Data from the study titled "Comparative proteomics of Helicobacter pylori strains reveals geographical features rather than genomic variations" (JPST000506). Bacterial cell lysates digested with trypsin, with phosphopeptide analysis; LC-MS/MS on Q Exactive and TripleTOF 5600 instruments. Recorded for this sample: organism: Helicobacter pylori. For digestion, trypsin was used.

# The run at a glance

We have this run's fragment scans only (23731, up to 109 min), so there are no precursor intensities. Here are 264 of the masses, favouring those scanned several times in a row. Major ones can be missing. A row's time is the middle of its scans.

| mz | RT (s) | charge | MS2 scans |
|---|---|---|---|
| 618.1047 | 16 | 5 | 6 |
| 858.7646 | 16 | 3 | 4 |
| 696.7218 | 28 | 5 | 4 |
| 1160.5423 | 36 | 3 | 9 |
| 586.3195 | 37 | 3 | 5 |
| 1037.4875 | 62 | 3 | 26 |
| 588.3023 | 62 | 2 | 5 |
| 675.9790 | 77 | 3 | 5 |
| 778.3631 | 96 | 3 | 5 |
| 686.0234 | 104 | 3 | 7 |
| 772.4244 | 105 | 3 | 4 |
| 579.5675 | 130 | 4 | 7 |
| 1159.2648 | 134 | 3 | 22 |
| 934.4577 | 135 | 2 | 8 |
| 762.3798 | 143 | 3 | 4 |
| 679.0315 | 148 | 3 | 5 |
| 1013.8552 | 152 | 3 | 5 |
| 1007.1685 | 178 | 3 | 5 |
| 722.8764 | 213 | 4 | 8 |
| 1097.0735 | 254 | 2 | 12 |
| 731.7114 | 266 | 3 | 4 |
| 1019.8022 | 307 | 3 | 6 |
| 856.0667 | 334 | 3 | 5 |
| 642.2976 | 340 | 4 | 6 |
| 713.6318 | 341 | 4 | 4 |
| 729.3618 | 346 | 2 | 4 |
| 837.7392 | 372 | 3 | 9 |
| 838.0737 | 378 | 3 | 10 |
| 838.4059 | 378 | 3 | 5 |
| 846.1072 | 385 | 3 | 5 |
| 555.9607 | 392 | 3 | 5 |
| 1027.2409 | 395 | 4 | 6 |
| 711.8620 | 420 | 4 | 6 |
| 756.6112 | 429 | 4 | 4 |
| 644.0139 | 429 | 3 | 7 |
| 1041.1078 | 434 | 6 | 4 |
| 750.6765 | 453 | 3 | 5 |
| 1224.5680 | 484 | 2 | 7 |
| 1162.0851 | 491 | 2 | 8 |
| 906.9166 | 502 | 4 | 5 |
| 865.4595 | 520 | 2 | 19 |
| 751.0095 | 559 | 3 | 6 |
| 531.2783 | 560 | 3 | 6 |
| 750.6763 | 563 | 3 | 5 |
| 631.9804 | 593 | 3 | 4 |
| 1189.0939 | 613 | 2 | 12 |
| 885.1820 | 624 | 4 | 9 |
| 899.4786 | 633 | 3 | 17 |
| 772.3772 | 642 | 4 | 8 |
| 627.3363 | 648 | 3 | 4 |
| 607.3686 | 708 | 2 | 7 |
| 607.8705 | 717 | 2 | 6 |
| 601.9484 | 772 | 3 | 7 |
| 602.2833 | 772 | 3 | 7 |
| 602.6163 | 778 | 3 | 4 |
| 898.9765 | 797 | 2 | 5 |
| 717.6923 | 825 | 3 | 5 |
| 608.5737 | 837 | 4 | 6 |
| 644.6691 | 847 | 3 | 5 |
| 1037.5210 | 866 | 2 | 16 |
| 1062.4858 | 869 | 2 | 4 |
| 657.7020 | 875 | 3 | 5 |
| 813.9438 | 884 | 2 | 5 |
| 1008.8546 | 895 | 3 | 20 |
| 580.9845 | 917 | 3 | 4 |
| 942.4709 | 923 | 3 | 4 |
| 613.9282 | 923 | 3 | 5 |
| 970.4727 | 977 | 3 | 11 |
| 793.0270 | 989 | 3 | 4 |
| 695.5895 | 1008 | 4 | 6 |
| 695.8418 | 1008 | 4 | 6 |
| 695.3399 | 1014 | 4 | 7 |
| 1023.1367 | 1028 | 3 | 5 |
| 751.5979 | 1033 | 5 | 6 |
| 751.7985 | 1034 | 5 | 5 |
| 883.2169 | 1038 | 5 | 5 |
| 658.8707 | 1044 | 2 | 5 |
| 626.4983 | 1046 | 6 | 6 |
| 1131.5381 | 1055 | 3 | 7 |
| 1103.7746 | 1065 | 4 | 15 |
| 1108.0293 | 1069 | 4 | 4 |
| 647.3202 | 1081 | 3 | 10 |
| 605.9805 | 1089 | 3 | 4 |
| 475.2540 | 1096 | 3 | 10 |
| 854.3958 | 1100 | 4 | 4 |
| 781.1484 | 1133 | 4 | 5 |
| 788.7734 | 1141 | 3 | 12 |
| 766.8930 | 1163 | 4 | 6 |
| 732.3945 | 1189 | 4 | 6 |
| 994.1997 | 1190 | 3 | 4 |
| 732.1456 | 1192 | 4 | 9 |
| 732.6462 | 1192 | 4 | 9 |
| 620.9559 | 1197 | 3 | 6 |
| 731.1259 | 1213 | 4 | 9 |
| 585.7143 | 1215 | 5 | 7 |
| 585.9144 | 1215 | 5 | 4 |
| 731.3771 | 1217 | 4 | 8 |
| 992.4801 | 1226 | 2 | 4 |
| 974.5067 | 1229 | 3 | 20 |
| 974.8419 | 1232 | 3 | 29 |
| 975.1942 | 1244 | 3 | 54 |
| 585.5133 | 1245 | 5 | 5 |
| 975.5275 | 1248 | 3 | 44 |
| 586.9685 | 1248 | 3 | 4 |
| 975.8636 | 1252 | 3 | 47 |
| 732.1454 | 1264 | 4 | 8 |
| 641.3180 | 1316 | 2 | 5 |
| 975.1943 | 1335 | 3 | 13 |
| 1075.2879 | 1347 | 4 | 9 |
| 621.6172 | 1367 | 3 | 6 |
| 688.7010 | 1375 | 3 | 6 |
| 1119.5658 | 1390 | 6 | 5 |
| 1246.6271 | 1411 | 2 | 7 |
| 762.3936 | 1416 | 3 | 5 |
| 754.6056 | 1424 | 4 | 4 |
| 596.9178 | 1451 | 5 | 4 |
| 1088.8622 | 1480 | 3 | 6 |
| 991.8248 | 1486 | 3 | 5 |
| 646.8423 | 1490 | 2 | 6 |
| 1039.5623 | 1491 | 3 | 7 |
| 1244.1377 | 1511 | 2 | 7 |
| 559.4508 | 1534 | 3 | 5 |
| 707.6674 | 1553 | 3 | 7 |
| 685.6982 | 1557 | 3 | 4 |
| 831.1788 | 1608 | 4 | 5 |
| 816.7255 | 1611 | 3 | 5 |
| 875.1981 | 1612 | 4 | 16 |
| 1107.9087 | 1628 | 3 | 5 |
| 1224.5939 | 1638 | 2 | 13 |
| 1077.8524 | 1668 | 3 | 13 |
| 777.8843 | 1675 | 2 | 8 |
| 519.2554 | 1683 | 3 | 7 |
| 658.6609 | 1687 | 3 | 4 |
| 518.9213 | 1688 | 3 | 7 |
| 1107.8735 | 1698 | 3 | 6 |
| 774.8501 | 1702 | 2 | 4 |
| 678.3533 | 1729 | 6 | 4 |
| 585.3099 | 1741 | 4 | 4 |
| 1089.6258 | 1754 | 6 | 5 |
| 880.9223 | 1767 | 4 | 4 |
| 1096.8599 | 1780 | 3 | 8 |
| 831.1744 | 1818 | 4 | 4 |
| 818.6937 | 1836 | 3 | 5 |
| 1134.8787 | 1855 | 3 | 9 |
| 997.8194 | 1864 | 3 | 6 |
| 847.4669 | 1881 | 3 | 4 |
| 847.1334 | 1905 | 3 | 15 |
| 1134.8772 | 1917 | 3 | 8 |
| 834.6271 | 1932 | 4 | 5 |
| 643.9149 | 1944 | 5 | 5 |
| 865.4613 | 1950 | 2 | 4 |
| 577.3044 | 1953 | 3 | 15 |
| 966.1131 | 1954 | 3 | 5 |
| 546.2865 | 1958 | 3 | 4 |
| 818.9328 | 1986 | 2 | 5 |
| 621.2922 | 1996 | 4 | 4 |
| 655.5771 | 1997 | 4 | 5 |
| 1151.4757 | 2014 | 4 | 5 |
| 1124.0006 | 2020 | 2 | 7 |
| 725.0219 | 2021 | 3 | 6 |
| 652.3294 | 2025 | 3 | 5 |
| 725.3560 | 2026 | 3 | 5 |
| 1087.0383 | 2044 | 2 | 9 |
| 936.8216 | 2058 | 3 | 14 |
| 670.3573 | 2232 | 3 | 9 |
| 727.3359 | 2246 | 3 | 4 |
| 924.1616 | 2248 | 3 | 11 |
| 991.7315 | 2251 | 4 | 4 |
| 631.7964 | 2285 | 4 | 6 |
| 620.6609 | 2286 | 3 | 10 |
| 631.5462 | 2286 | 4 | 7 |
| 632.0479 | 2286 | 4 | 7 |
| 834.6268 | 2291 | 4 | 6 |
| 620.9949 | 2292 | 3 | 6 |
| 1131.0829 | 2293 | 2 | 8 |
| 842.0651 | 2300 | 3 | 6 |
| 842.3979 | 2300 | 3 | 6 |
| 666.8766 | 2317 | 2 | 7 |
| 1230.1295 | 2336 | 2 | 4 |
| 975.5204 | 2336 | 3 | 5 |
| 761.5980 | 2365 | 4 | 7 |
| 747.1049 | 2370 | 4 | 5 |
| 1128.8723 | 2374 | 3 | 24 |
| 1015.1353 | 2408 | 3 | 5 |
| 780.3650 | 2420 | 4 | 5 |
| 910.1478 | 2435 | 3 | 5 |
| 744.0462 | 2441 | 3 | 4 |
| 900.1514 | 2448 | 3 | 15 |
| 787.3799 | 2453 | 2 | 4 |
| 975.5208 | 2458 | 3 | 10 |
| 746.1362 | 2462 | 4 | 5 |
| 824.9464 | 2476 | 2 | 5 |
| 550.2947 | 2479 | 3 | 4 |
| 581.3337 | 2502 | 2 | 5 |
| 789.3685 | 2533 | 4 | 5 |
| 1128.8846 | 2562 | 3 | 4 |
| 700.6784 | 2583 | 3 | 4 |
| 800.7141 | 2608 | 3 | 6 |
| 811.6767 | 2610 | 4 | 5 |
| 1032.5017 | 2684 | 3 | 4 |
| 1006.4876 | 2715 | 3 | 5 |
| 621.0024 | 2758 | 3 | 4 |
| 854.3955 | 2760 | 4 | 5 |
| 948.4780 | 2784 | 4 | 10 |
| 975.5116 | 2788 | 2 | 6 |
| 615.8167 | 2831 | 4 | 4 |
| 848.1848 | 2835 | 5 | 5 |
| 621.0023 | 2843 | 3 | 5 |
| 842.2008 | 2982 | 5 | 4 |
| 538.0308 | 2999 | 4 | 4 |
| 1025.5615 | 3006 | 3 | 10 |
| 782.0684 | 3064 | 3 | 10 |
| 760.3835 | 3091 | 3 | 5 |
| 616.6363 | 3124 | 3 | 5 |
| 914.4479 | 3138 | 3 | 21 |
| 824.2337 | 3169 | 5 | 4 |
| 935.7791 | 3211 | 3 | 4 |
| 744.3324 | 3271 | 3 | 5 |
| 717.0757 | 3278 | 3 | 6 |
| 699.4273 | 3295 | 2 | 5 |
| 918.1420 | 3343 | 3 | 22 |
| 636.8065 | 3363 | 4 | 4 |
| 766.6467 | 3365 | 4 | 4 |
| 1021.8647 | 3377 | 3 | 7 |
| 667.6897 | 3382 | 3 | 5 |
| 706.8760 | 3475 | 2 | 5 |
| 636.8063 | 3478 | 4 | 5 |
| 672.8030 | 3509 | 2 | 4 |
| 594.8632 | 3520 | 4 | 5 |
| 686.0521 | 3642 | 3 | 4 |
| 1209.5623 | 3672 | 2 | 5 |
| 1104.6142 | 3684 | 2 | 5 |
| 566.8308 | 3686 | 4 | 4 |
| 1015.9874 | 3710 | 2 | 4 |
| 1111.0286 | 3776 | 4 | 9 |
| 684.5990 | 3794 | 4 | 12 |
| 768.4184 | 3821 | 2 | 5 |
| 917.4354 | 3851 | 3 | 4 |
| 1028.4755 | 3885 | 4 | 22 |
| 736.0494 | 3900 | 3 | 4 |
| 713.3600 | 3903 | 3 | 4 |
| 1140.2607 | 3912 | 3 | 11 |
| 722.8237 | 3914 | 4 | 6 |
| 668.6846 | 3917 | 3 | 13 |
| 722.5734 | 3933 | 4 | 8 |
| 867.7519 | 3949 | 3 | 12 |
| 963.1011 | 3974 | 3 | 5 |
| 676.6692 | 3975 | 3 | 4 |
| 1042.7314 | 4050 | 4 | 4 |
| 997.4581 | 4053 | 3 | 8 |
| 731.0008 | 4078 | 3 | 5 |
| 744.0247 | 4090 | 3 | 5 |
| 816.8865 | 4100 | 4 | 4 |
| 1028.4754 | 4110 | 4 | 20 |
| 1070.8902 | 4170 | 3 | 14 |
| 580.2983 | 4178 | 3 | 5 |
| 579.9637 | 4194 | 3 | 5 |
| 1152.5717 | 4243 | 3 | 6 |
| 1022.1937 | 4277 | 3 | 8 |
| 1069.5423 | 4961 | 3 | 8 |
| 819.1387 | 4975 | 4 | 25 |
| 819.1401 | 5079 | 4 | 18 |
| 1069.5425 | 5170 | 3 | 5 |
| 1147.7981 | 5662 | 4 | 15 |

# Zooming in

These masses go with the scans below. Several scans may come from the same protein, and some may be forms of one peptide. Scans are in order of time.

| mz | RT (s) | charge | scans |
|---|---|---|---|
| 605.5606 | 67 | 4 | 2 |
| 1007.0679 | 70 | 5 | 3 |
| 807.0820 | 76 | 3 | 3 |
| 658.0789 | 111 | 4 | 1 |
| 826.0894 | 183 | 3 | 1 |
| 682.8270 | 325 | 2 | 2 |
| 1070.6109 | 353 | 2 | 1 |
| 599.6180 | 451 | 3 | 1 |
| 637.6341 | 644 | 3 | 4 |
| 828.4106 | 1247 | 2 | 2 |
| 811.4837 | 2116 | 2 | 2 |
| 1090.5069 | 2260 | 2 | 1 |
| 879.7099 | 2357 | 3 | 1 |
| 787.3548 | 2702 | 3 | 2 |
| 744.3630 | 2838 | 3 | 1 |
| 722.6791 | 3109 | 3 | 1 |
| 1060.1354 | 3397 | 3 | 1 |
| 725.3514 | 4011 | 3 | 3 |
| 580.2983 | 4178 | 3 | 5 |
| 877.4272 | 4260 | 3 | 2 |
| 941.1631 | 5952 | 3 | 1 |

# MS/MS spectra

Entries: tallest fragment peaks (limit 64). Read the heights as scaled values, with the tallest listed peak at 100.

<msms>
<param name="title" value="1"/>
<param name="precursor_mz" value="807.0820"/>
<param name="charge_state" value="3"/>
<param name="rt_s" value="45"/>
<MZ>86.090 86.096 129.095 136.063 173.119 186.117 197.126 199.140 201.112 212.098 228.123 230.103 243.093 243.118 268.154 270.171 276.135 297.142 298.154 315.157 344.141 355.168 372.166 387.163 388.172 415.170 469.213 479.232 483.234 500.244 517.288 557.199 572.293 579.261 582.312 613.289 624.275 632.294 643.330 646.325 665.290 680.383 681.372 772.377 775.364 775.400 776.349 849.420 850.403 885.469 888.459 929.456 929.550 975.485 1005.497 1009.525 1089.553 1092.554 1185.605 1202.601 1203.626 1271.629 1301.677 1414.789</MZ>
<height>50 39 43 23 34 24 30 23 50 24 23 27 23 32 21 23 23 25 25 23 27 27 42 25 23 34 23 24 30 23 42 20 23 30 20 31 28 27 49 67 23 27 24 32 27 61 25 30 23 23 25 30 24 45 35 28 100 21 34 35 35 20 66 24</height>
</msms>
Labelled peaks:
* 517.288 = y4+
* 646.325 = y5+
* 775.364 = y6+
* 888.459 = y7+
* 975.485 = y8+
* 1089.553 = y9+
* 1202.601 = y10+
* 1301.677 = y11+
* 1414.789 = y12+
* 1005.497 = b10+
* 315.157 = y5-NH3++
* 1185.605 = y10-NH3+
* 86.096 = imm. L/I
Possible peptides:
1) GVISYATNQALVINSLEELQEK, fairly confident
From: 4-hydroxy-3-methylbut-2-enyl diphosphate reductase (ispH, A0A0J8K1Y8)

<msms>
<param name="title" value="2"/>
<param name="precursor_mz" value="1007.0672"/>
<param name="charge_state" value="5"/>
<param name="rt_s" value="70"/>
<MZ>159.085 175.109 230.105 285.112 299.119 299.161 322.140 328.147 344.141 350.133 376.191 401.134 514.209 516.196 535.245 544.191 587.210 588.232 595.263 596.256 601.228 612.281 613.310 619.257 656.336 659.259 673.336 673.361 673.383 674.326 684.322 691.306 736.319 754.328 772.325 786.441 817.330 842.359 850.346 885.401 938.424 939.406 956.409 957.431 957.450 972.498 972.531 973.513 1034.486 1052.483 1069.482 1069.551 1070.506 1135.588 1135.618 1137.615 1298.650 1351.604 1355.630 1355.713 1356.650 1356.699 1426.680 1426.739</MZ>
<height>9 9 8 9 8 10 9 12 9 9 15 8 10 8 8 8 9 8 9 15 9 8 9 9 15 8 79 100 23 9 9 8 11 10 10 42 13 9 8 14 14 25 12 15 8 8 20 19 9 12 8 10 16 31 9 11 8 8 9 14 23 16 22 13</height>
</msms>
Labelled peaks: no ion series assigned
Possible peptides: no reliable match

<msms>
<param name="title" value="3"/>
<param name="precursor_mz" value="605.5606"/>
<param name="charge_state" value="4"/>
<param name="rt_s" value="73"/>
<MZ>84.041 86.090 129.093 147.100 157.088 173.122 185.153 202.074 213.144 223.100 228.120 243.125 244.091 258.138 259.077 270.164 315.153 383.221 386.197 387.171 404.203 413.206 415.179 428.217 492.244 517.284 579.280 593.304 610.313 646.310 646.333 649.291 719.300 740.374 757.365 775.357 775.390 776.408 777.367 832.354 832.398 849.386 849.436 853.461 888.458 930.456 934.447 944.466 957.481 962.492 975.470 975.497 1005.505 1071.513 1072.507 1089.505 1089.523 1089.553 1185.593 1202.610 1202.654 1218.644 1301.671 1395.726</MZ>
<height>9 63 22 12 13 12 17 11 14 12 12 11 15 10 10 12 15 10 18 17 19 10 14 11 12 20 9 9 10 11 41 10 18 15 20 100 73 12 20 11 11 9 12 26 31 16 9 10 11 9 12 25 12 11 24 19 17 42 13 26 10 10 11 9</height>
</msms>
The same neutral mass as scan 1, in a different charge state and at about the same time. Shared peaks include scan 1's b10+, y4+, y5+, y7+, y8+, y9+, y10+ and y11+.
Labelled peaks:
* 404.203 = y3+
* 517.284 = y4+
* 646.333 = y5+
* 775.390 = y6+
* 888.458 = y7+
* 975.497 = y8+
* 1089.553 = y9+
* 1202.610 = y10+
* 1301.671 = y11+
* 934.447 = b9+
* 1005.505 = b10+
* 258.138 = y2-H2O+
* 386.197 = y3-H2O+
* 315.153 = y5-NH3++
* 757.365 = y6-H2O+
* 957.481 = y8-H2O+
* 1071.513 = y9-H2O+
* 1072.507 = y9-NH3+
* 1185.593 = y10-NH3+
* 593.304 = y10-NH3++
Possible peptides:
1) GVISYATNQALVINSLEELQEK, fairly confident
From: 4-hydroxy-3-methylbut-2-enyl diphosphate reductase (ispH, A0A0J8K1Y8)

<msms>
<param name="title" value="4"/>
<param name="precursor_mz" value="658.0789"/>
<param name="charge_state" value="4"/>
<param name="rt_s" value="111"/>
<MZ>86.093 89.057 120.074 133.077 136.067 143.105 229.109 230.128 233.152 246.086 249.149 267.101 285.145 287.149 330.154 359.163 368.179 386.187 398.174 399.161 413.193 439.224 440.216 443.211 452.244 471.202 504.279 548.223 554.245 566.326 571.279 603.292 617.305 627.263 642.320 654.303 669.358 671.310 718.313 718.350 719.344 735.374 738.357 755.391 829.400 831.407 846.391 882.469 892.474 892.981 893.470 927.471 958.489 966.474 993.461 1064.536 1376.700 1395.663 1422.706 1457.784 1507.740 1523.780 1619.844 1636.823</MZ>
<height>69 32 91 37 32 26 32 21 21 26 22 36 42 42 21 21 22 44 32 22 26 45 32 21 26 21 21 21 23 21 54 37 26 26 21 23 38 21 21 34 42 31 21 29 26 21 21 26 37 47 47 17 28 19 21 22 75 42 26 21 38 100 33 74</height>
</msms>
Labelled peaks: no ion series assigned
Possible peptides: unknown

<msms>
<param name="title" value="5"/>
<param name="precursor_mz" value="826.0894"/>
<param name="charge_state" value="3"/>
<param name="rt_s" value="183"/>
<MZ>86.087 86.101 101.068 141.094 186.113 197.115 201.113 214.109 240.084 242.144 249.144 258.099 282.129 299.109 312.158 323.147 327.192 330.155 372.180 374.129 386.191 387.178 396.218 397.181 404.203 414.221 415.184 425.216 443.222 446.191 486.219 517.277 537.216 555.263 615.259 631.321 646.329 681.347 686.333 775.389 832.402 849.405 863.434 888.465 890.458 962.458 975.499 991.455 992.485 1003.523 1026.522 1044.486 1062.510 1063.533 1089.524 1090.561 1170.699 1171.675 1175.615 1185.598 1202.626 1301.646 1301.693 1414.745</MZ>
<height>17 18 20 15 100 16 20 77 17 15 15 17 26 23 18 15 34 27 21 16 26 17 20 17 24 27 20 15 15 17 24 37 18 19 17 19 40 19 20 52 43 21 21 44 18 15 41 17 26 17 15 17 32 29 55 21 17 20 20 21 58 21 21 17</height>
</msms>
Labelled peaks:
* 646.329 = y5+
* 775.389 = y6+
* 888.465 = y7+
* 975.499 = y8+
* 1089.524 = y9+
* 1202.626 = y10+
* 1301.693 = y11+
* 863.434 = b8+
* 1062.510 = b10+
* 1175.615 = b11+
* 1185.598 = y10-NH3+
* 396.218 = b4-H2O+
Possible peptides:
1) (cam)-GVISYATNQALVINSLEELQEK, doubtful
From: 4-hydroxy-3-methylbut-2-enyl diphosphate reductase (ispH, A0A0J8K1Y8), if the peptide is right

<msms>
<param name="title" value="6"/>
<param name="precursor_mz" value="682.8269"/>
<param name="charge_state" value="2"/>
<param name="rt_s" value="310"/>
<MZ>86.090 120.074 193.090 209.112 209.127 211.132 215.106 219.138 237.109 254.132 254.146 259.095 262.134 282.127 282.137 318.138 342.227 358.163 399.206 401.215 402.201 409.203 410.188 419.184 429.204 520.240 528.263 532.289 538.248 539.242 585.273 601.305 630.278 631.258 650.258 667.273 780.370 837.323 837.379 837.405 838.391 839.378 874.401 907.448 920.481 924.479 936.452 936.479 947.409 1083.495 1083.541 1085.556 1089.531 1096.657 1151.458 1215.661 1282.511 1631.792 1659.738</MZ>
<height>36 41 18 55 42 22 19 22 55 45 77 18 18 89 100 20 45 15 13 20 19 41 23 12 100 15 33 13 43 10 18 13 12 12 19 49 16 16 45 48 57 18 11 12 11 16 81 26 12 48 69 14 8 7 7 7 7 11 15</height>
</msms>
Labelled peaks: no ion series assigned
Possible peptides: unknown

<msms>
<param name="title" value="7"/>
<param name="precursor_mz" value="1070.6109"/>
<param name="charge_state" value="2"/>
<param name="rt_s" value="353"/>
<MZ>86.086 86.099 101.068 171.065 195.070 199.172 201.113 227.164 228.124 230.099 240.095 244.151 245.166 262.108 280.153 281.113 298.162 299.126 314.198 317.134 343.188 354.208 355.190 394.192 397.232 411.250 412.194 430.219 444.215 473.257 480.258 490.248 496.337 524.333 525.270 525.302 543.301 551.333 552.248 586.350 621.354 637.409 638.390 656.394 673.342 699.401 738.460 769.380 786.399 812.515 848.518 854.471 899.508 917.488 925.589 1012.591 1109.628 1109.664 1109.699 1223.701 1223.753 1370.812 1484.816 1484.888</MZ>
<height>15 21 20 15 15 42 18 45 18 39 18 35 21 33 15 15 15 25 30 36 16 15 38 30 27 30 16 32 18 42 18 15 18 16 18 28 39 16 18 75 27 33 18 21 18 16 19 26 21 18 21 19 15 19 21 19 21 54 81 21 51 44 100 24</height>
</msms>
Labelled peaks:
* 586.350 = y5+
* 812.515 = y7+
* 1109.699 = y10+
* 1223.753 = y11+
* 1370.812 = y12+
* 656.394 = b6+
* 525.302 = b5-H2O+
* 638.390 = b6-H2O+
* 899.508 = b8-H2O+
Possible peptides:
1) ILSTQINFNPSLLLLTQPK, fairly confident
From: IS701 family transposase (BB451_07505, A0AB73QNB7)

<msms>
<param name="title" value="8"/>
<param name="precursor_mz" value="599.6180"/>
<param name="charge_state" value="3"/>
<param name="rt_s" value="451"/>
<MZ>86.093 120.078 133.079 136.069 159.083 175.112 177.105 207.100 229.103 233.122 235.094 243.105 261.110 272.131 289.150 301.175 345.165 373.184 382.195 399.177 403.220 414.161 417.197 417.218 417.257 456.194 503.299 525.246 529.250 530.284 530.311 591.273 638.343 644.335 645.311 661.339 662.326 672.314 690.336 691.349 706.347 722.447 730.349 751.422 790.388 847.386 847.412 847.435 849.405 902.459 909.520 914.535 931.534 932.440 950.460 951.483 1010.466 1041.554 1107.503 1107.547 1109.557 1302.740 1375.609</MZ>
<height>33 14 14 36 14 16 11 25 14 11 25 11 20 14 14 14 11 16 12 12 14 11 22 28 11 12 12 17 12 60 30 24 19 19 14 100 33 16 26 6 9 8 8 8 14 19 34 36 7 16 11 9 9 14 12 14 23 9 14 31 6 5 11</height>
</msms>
Labelled peaks:
* 417.218 = y3+
* 530.311 = y4+
* 661.339 = y5+
* 847.435 = y6+
* 1107.547 = y8+
* 591.273 = b5+
* 690.336 = b6+
* 950.460 = b8+
* 272.131 = y2-NH3+
* 932.440 = b8-H2O+
Possible peptides:
1) SFLQDVPYWMLQNR, fairly confident
From: Tumor necrosis factor alpha-inducing protein (AM496_06405, A0A0B2EQW6)

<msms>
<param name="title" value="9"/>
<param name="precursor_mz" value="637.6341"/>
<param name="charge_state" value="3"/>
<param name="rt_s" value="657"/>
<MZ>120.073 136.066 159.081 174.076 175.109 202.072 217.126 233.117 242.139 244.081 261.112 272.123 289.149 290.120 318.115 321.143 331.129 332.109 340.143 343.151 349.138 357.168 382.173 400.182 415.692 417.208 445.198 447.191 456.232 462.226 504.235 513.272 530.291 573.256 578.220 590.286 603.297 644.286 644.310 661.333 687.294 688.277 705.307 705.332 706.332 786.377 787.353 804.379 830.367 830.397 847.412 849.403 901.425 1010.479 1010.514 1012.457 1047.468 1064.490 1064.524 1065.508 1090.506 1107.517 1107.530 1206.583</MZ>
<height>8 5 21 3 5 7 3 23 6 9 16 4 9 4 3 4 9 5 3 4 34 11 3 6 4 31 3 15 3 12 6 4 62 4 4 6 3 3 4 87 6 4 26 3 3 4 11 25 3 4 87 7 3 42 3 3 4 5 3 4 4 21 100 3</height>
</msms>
Relative to scan 8, the neutral mass is about 114.05 Da heavier. Recurring here: scan 8's y3+, y5+ and y8+. Moved by the same mass: scan 8's b5+ to 705.307 (b6+ here), b6+ to 804.379 (b7+ here), b8+ to 1064.490 (b9+ here).
Labelled peaks:
* 417.208 = y3+
* 530.291 = y4+
* 661.333 = y5+
* 847.412 = y6+
* 1010.479 = y7+
* 1107.530 = y8+
* 1206.583 = y9+
* 462.226 = b4+
* 590.286 = b5+
* 705.307 = b6+
* 804.379 = b7+
* 901.425 = b8+
* 1064.490 = b9+
* 400.182 = y3-NH3+
* 513.272 = y4-NH3+
* 644.310 = y5-NH3+
* 830.397 = y6-NH3+
* 415.692 = y6-NH3++
* 1090.506 = y8-NH3+
* 445.198 = b4-NH3+
* 573.256 = b5-NH3+
* 687.294 = b6-H2O+
* 688.277 = b6-NH3+
* 786.377 = b7-H2O+
* 787.353 = b7-NH3+
* 1047.468 = b9-NH3+
* 504.235 = int(FLQD)
Possible peptides:
1) NSFLQDVPYWMLQNR, confident
From: Tumor necrosis factor alpha-inducing protein (AM496_06405, A0A0B2EQW6)

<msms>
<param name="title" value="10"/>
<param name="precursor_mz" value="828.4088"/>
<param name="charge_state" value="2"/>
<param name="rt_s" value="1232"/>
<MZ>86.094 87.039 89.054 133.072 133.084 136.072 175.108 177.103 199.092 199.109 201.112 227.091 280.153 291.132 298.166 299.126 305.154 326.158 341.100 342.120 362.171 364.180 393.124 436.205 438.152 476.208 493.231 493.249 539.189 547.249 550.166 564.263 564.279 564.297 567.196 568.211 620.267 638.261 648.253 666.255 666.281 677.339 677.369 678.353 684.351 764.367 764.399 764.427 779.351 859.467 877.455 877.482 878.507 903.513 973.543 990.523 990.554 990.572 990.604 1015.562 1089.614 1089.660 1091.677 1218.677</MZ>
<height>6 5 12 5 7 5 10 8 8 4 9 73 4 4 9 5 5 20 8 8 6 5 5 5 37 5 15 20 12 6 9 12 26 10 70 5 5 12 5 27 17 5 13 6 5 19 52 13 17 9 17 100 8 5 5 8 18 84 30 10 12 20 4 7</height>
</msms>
Labelled peaks:
* 493.249 = y5+
* 564.297 = y6+
* 677.369 = y7+
* 764.399 = y8+
* 877.482 = y9+
* 990.572 = y10+
* 1218.677 = y12+
* 438.152 = b4+
* 567.196 = b5+
* 666.281 = b6+
* 779.351 = b7+
* 305.154 = y2-NH3+
* 547.249 = y6-NH3+
* 859.467 = y9-H2O+
* 973.543 = y10-NH3+
* 550.166 = b5-NH3+
* 648.253 = b6-H2O+
* 86.094 = imm. L/I
Possible peptides:
1) (pyro)-QNDPEVILSLAGGGFR, confident
From: a variant or close relative of prephenate dehydrogenase (RGC63_05015, A0AAW9KDS7)

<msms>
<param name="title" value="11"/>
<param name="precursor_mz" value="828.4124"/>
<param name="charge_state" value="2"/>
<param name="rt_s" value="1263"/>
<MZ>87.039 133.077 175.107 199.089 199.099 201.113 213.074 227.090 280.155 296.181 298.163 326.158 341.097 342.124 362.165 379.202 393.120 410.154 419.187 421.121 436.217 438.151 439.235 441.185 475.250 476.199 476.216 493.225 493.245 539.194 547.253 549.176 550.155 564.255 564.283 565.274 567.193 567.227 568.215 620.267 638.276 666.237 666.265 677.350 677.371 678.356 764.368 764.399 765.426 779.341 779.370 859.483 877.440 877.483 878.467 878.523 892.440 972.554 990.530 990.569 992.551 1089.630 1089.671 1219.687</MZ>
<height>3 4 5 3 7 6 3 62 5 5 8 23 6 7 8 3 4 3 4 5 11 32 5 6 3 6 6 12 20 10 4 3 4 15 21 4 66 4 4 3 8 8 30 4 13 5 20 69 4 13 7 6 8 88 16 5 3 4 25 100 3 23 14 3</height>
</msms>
The same precursor as scan 10. Recurring here: that scan's b4+, b5+, y5+, y7+, y8+, y9+ and y10+.
Labelled peaks:
* 379.202 = y3+
* 493.245 = y5+
* 564.283 = y6+
* 677.371 = y7+
* 764.399 = y8+
* 877.483 = y9+
* 990.569 = y10+
* 1089.630 = y11+
* 438.151 = b4+
* 567.193 = b5+
* 666.265 = b6+
* 779.370 = b7+
* 892.440 = b8+
* 476.216 = y5-NH3+
* 547.253 = y6-NH3+
* 859.483 = y9-H2O+
* 972.554 = y10-H2O+
* 638.276 = a6+
Possible peptides:
1) (pyro)-QNDPEVILSLAGGGFR, confident
From: a variant or close relative of prephenate dehydrogenase (RGC63_05015, A0AAW9KDS7)

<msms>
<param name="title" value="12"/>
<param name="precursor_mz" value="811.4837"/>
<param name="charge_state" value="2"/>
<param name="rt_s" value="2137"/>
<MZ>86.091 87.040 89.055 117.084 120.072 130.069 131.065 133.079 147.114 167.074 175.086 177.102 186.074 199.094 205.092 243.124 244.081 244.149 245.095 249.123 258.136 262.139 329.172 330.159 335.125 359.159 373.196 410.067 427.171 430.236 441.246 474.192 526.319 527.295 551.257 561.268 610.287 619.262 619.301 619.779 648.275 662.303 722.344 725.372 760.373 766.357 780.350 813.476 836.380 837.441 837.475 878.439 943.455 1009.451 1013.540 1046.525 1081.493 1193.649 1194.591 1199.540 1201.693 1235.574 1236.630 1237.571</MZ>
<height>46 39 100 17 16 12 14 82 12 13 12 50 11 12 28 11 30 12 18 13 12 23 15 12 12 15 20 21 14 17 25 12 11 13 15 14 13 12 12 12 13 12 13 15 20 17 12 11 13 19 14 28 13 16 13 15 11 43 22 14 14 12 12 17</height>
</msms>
Labelled peaks: no ion series assigned
Possible peptides: no peptide assigned

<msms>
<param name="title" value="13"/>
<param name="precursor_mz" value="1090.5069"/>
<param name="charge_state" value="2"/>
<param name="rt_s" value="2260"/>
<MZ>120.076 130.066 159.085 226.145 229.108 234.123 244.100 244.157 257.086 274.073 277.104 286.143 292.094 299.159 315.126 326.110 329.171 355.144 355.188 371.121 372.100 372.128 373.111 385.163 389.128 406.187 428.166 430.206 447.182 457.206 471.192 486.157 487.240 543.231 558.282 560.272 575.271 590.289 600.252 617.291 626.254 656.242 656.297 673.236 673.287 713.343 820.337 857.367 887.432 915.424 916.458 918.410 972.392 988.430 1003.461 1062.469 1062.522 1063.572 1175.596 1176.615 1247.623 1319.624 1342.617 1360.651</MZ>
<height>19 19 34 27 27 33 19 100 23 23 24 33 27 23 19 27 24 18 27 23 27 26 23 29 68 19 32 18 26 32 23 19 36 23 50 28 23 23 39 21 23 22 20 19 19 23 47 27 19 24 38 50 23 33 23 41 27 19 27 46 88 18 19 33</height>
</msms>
Labelled peaks:
* 487.240 = y4+
* 558.282 = y5+
* 915.424 = y8+
* 1062.522 = y9+
* 1175.596 = y10+
* 1360.651 = y12+
* 673.287 = b6+
* 355.188 = y3-H2O+
* 887.432 = y16-H2O++
* 988.430 = b9-NH3+
Possible peptides:
1) WSDLGNFNALFEEVANEPK, fairly confident
From: a variant or close relative of mannose-1-phosphate guanylyltransferase (HG562_00220, A0AAE7TRU3)

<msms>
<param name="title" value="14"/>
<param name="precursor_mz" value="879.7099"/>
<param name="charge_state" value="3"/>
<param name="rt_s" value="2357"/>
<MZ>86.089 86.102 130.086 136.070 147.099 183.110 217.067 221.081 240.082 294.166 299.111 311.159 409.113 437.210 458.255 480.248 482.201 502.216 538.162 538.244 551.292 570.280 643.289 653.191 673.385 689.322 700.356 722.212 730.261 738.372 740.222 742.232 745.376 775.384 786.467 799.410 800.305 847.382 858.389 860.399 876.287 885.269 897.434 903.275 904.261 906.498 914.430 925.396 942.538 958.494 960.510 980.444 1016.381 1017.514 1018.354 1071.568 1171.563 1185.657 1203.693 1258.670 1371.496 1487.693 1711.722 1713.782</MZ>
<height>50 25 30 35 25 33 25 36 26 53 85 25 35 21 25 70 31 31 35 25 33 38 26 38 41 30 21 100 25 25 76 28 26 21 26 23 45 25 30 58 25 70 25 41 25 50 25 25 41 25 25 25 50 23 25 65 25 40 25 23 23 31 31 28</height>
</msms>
Labelled peaks:
* 551.292 = y4+
* 906.498 = y7+
* 538.162 = b4+
* 653.191 = b5+
* 740.222 = b6+
* 130.086 = y1-NH3+
* 722.212 = b6-H2O+
* 885.269 = b7-H2O+
Possible peptides:
1) (pyro)-QHC(cam)EDSYLVEDENELELAWFK, fairly confident
From: 4-hydroxy-3-methylbut-2-enyl diphosphate reductase (ispH, A0A0J8K1Y8)

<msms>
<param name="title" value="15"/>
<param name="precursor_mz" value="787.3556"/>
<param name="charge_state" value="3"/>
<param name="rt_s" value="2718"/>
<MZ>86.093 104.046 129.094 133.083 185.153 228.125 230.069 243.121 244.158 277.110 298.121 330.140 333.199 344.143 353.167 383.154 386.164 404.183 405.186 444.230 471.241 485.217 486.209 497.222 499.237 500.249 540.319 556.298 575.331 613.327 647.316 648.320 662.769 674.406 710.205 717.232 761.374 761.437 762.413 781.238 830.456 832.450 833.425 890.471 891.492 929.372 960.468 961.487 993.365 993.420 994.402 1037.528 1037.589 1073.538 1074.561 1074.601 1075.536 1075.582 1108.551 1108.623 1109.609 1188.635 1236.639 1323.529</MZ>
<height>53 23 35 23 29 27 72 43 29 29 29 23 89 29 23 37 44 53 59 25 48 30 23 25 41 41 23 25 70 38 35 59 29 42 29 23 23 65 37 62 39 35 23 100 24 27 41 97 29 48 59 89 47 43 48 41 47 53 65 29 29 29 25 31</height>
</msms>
Labelled peaks:
* 575.331 = y5+
* 674.406 = y6+
* 761.437 = y7+
* 890.471 = y8+
* 1037.528 = y9+
* 1236.639 = y11+
* 1323.529 = b12+
Possible peptides:
1) VLADM(ox)AMNDM(ox)QAFESVLESVK, doubtful
2) VLADMAM(ox)NDM(ox)QAFESVLESVK, doubtful
3) VLADM(ox)AM(ox)NDMQAFESVLESVK, doubtful
Same sequence; the site is what is uncertain.
From: Large ribosomal subunit protein bL20 (rplT, A0A0L0Q7E5)

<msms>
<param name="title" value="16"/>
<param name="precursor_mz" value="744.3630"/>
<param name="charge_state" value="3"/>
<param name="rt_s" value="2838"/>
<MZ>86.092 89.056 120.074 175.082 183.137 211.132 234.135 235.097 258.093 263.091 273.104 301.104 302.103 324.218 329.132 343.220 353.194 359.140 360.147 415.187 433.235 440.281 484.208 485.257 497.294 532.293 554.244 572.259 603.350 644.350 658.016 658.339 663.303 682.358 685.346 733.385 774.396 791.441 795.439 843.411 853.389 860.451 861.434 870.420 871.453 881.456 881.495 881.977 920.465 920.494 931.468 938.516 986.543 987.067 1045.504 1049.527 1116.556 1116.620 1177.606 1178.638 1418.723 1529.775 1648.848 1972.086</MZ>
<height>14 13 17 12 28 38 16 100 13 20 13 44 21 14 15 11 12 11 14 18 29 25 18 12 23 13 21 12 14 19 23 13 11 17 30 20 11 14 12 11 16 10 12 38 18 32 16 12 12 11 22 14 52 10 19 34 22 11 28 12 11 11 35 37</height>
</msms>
Labelled peaks:
* 433.235 = y4+
* 603.350 = y6+
* 860.451 = y8+
* 931.468 = y9+
* 1116.556 = y11+
* 302.103 = b2+
* 415.187 = b3+
* 843.411 = y8-NH3+
* 484.208 = b4-H2O+
* 853.389 = b8-H2O+
Possible peptides:
1) (cam)-DEISAIQGMIANAQEAVAQSK, doubtful
From: a variant or close relative of Adhesin-binding fucosylated histo-blood group antigen (babB, Q7WV77), if the peptide is right

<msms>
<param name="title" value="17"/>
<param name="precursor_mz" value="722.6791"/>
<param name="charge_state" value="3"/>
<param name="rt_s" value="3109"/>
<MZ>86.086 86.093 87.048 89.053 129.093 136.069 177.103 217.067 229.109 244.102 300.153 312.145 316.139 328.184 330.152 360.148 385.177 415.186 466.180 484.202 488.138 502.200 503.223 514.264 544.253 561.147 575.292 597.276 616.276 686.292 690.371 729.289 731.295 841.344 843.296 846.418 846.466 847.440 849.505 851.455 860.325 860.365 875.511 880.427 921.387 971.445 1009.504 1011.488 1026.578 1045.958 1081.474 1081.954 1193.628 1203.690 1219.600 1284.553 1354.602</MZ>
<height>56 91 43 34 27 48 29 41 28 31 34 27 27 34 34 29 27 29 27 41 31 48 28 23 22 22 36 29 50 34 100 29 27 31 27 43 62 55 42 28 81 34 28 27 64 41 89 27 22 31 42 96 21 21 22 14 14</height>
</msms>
Labelled peaks:
* 690.371 = y6+
* 846.466 = y8+
* 1009.504 = y9+
* 1193.628 = y11+
* 731.295 = b6+
* 860.325 = b7+
* 843.296 = b7-NH3+
Possible peptides:
1) LWDSDNEIALYGVLDSLDK, fairly confident
From: Site-specific DNA-methyltransferase (adenine-specific) (dam1, A0A238GWW0)

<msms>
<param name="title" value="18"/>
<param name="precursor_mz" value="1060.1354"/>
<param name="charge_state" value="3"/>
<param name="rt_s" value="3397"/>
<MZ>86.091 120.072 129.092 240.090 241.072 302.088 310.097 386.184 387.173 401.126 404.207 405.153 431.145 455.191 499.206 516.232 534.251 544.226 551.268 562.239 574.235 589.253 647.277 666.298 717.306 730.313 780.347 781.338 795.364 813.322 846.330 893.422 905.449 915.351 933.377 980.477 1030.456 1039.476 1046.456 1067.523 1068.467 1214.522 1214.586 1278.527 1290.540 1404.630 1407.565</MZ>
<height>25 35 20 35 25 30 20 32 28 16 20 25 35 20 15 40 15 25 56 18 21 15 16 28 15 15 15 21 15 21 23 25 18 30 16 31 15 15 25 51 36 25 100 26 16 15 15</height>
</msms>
Labelled peaks: no ion series assigned
Possible peptides: unidentified

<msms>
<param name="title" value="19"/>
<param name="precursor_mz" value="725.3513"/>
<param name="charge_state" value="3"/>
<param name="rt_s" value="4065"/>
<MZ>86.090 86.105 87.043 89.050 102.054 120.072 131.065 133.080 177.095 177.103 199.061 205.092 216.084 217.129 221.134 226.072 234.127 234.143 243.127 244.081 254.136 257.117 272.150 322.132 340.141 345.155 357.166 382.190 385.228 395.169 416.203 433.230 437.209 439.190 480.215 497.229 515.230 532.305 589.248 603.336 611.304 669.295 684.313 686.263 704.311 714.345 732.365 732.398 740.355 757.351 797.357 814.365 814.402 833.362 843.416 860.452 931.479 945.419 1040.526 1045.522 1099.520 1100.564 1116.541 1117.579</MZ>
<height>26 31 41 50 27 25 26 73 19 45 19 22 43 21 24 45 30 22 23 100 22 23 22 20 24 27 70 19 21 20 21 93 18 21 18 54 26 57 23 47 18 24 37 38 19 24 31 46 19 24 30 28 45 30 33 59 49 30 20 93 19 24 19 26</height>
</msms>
Labelled peaks:
* 234.143 = y2+
* 433.230 = y4+
* 532.305 = y5+
* 603.336 = y6+
* 732.398 = y7+
* 860.452 = y8+
* 931.479 = y9+
* 1045.522 = y10+
* 1116.541 = y11+
* 814.402 = b8+
* 945.419 = b9+
* 843.416 = y8-NH3+
* 1099.520 = y11-NH3+
* 611.304 = b6-H2O+
* 740.355 = b7-NH3+
* 797.357 = b8-NH3+
* 1040.526 = b10-H2O+
* 102.054 = imm. E
Possible peptides:
1) DEISAIQGMIANAQEAVAQSK, fairly confident
From: a variant or close relative of Adhesin-binding fucosylated histo-blood group antigen (babB, Q7WV77)

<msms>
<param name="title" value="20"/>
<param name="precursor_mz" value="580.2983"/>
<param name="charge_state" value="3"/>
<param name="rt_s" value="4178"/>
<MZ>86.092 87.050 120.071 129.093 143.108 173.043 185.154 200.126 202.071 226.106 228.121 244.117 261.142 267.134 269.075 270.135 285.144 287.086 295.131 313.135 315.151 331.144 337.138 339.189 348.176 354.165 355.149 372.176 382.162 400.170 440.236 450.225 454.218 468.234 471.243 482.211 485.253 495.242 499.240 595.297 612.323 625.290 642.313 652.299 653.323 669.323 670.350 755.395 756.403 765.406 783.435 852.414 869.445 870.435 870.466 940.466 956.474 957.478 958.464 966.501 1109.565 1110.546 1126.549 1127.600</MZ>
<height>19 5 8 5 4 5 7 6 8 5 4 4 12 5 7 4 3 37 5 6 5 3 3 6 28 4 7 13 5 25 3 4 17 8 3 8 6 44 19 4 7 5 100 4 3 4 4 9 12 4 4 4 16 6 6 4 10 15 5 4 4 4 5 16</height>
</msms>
Labelled peaks:
* 756.403 = y6+
* 870.435 = y7+
* 957.478 = y8+
* 612.323 = b6+
* 625.290 = y5-H2O+
* 852.414 = y7-H2O+
* 1109.565 = y10-H2O+
* 1110.546 = y10-NH3+
* 765.406 = b8-NH3+
* 966.501 = b10-NH3+
Possible peptides:
1) DGNLVIGLSNIFFSDK, leaning
2) DGNLVIGLSNIFFSNK picked at isotope +1, doubtful
More than one peptide fits the precursor and some of the fragments.
From: Protein disulfide-isomerase DsbK (dsbK, A0A7K1NYD7) (or a close relative), if the peptide is right

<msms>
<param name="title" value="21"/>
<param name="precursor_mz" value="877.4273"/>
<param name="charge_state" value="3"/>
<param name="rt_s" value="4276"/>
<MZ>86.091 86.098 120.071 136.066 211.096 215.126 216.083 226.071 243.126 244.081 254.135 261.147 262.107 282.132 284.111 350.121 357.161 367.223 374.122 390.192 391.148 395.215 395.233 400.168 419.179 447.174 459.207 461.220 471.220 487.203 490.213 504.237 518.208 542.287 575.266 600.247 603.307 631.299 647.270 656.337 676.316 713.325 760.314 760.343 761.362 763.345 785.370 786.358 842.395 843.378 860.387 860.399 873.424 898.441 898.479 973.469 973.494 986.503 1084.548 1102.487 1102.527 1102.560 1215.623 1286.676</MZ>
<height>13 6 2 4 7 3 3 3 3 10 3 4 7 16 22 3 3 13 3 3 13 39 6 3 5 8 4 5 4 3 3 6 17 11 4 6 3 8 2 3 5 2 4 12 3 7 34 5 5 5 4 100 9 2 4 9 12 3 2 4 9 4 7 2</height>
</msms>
Labelled peaks:
* 390.192 = y3+
* 575.266 = y5+
* 676.316 = y6+
* 763.345 = y7+
* 860.399 = y8+
* 973.494 = y9+
* 1102.527 = y10+
* 1215.623 = y11+
* 1286.676 = y12+
* 395.233 = b4+
* 542.287 = b5+
* 656.337 = b6+
* 785.370 = b7+
* 898.479 = b8+
* 842.395 = y8-H2O+
* 843.378 = y8-NH3+
* 1084.548 = y10-H2O+
* 504.237 = int(IFNE)
* 631.299 = int(PADYAI)
* 86.098 = imm. L/I
Possible peptides:
1) LN(-nh3)AIFNEIPADYAIELPSTNAENK, leaning
From: a variant or close relative of Protein disulfide-isomerase DsbK (dsbK, A0A7K1NYD7), if the peptide is right

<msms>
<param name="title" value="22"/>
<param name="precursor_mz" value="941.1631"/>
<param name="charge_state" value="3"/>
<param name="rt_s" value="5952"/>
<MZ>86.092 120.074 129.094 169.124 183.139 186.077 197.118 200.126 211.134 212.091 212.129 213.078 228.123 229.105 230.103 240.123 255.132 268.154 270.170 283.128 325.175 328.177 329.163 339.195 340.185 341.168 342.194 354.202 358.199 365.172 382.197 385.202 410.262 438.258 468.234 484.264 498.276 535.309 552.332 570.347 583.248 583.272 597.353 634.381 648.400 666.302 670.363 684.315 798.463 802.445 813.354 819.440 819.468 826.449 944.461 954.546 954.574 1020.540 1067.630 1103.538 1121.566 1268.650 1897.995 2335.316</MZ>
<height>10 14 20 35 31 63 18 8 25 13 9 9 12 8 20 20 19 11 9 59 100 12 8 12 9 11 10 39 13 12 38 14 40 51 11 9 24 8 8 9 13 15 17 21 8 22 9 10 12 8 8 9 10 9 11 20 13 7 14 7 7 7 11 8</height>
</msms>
Labelled peaks:
* 385.202 = y6++
* 670.363 = y11++
* 826.449 = y14++
* 329.163 = b3+
Possible peptides:
1) GDRTNALLDTLQLALESKITAFQFR, doubtful
2) NNRVISVREAIGHLPSLESGETSNIK picked at isotope +1, doubtful
3) GDRTNALLDTLELALQSKITAFQFR, doubtful
More than one peptide fits the precursor and some of the fragments.
From: Thiamine-phosphate synthase (thiE, A0A1A9HAF2), if the peptide is right

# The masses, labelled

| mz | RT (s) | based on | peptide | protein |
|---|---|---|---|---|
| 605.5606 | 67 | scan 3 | GVISYATNQALVINSLEELQEK | ispH |
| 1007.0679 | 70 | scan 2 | no label | - |
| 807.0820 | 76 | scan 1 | GVISYATNQALVINSLEELQEK | ispH |
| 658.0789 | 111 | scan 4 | no label | - |
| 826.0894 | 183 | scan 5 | (cam)-GVISYATNQALVINSLEELQEK (only a guess) | ispH, if the peptide is right |
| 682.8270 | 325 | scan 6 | no label | - |
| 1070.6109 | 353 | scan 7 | ILSTQINFNPSLLLLTQPK | IS701 family transposase (A0AB73QNB7) |
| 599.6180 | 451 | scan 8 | SFLQDVPYWMLQNR | Tumor necrosis factor alpha-inducing protein (A0A0B2EQW6) |
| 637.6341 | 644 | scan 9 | NSFLQDVPYWMLQNR | Tumor necrosis factor alpha-inducing protein (A0A0B2EQW6) |
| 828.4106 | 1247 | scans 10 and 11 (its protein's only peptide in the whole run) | (pyro)-QNDPEVILSLAGGGFR | a variant or close relative of prephenate dehydrogenase (A0AAW9KDS7) (rests on one peptide) |
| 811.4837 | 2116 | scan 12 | no label | - |
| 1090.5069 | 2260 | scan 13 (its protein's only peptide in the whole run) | WSDLGNFNALFEEVANEPK | a variant or close relative of mannose-1-phosphate guanylyltransferase (A0AAE7TRU3) (rests on one peptide) |
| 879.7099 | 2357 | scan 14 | (pyro)-QHC(cam)EDSYLVEDENELELAWFK | ispH |
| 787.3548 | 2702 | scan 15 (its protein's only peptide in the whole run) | VLADM(ox)AMNDM(ox)QAFESVLESVK (site uncertain) | rplT (rests on one peptide) |
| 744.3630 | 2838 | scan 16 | (cam)-DEISAIQGMIANAQEAVAQSK (only a guess) | a variant or close relative of babB, if the peptide is right |
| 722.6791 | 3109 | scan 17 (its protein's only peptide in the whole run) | LWDSDNEIALYGVLDSLDK | dam1 (rests on one peptide) |
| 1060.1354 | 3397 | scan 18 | no label | - |
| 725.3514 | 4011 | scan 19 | DEISAIQGMIANAQEAVAQSK | a variant or close relative of babB |
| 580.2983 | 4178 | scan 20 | DGNLVIGLSNIFFSDK (uncertain) | dsbK (or a close relative), if the peptide is right |
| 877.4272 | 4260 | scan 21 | LN(-nh3)AIFNEIPADYAIELPSTNAENK (uncertain) | a variant or close relative of dsbK, if the peptide is right |
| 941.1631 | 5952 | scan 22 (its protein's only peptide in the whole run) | GDRTNALLDTLQLALESKITAFQFR (only a guess) | thiE, if the peptide is right (rests on one peptide) |

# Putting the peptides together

- Scans 1, 3 and 14: 2 peptides of 4-hydroxy-3-methylbut-2-enyl diphosphate reductase (ispH, A0A0J8K1Y8). These scans cover residues 125-146 and 226-246 of its 274 residues. Scan 5 may belong here too.
- Scans 8 and 9: 2 peptides of Tumor necrosis factor alpha-inducing protein (AM496_06405, A0A0B2EQW6). These scans cover residues 34-48 of its 192 residues.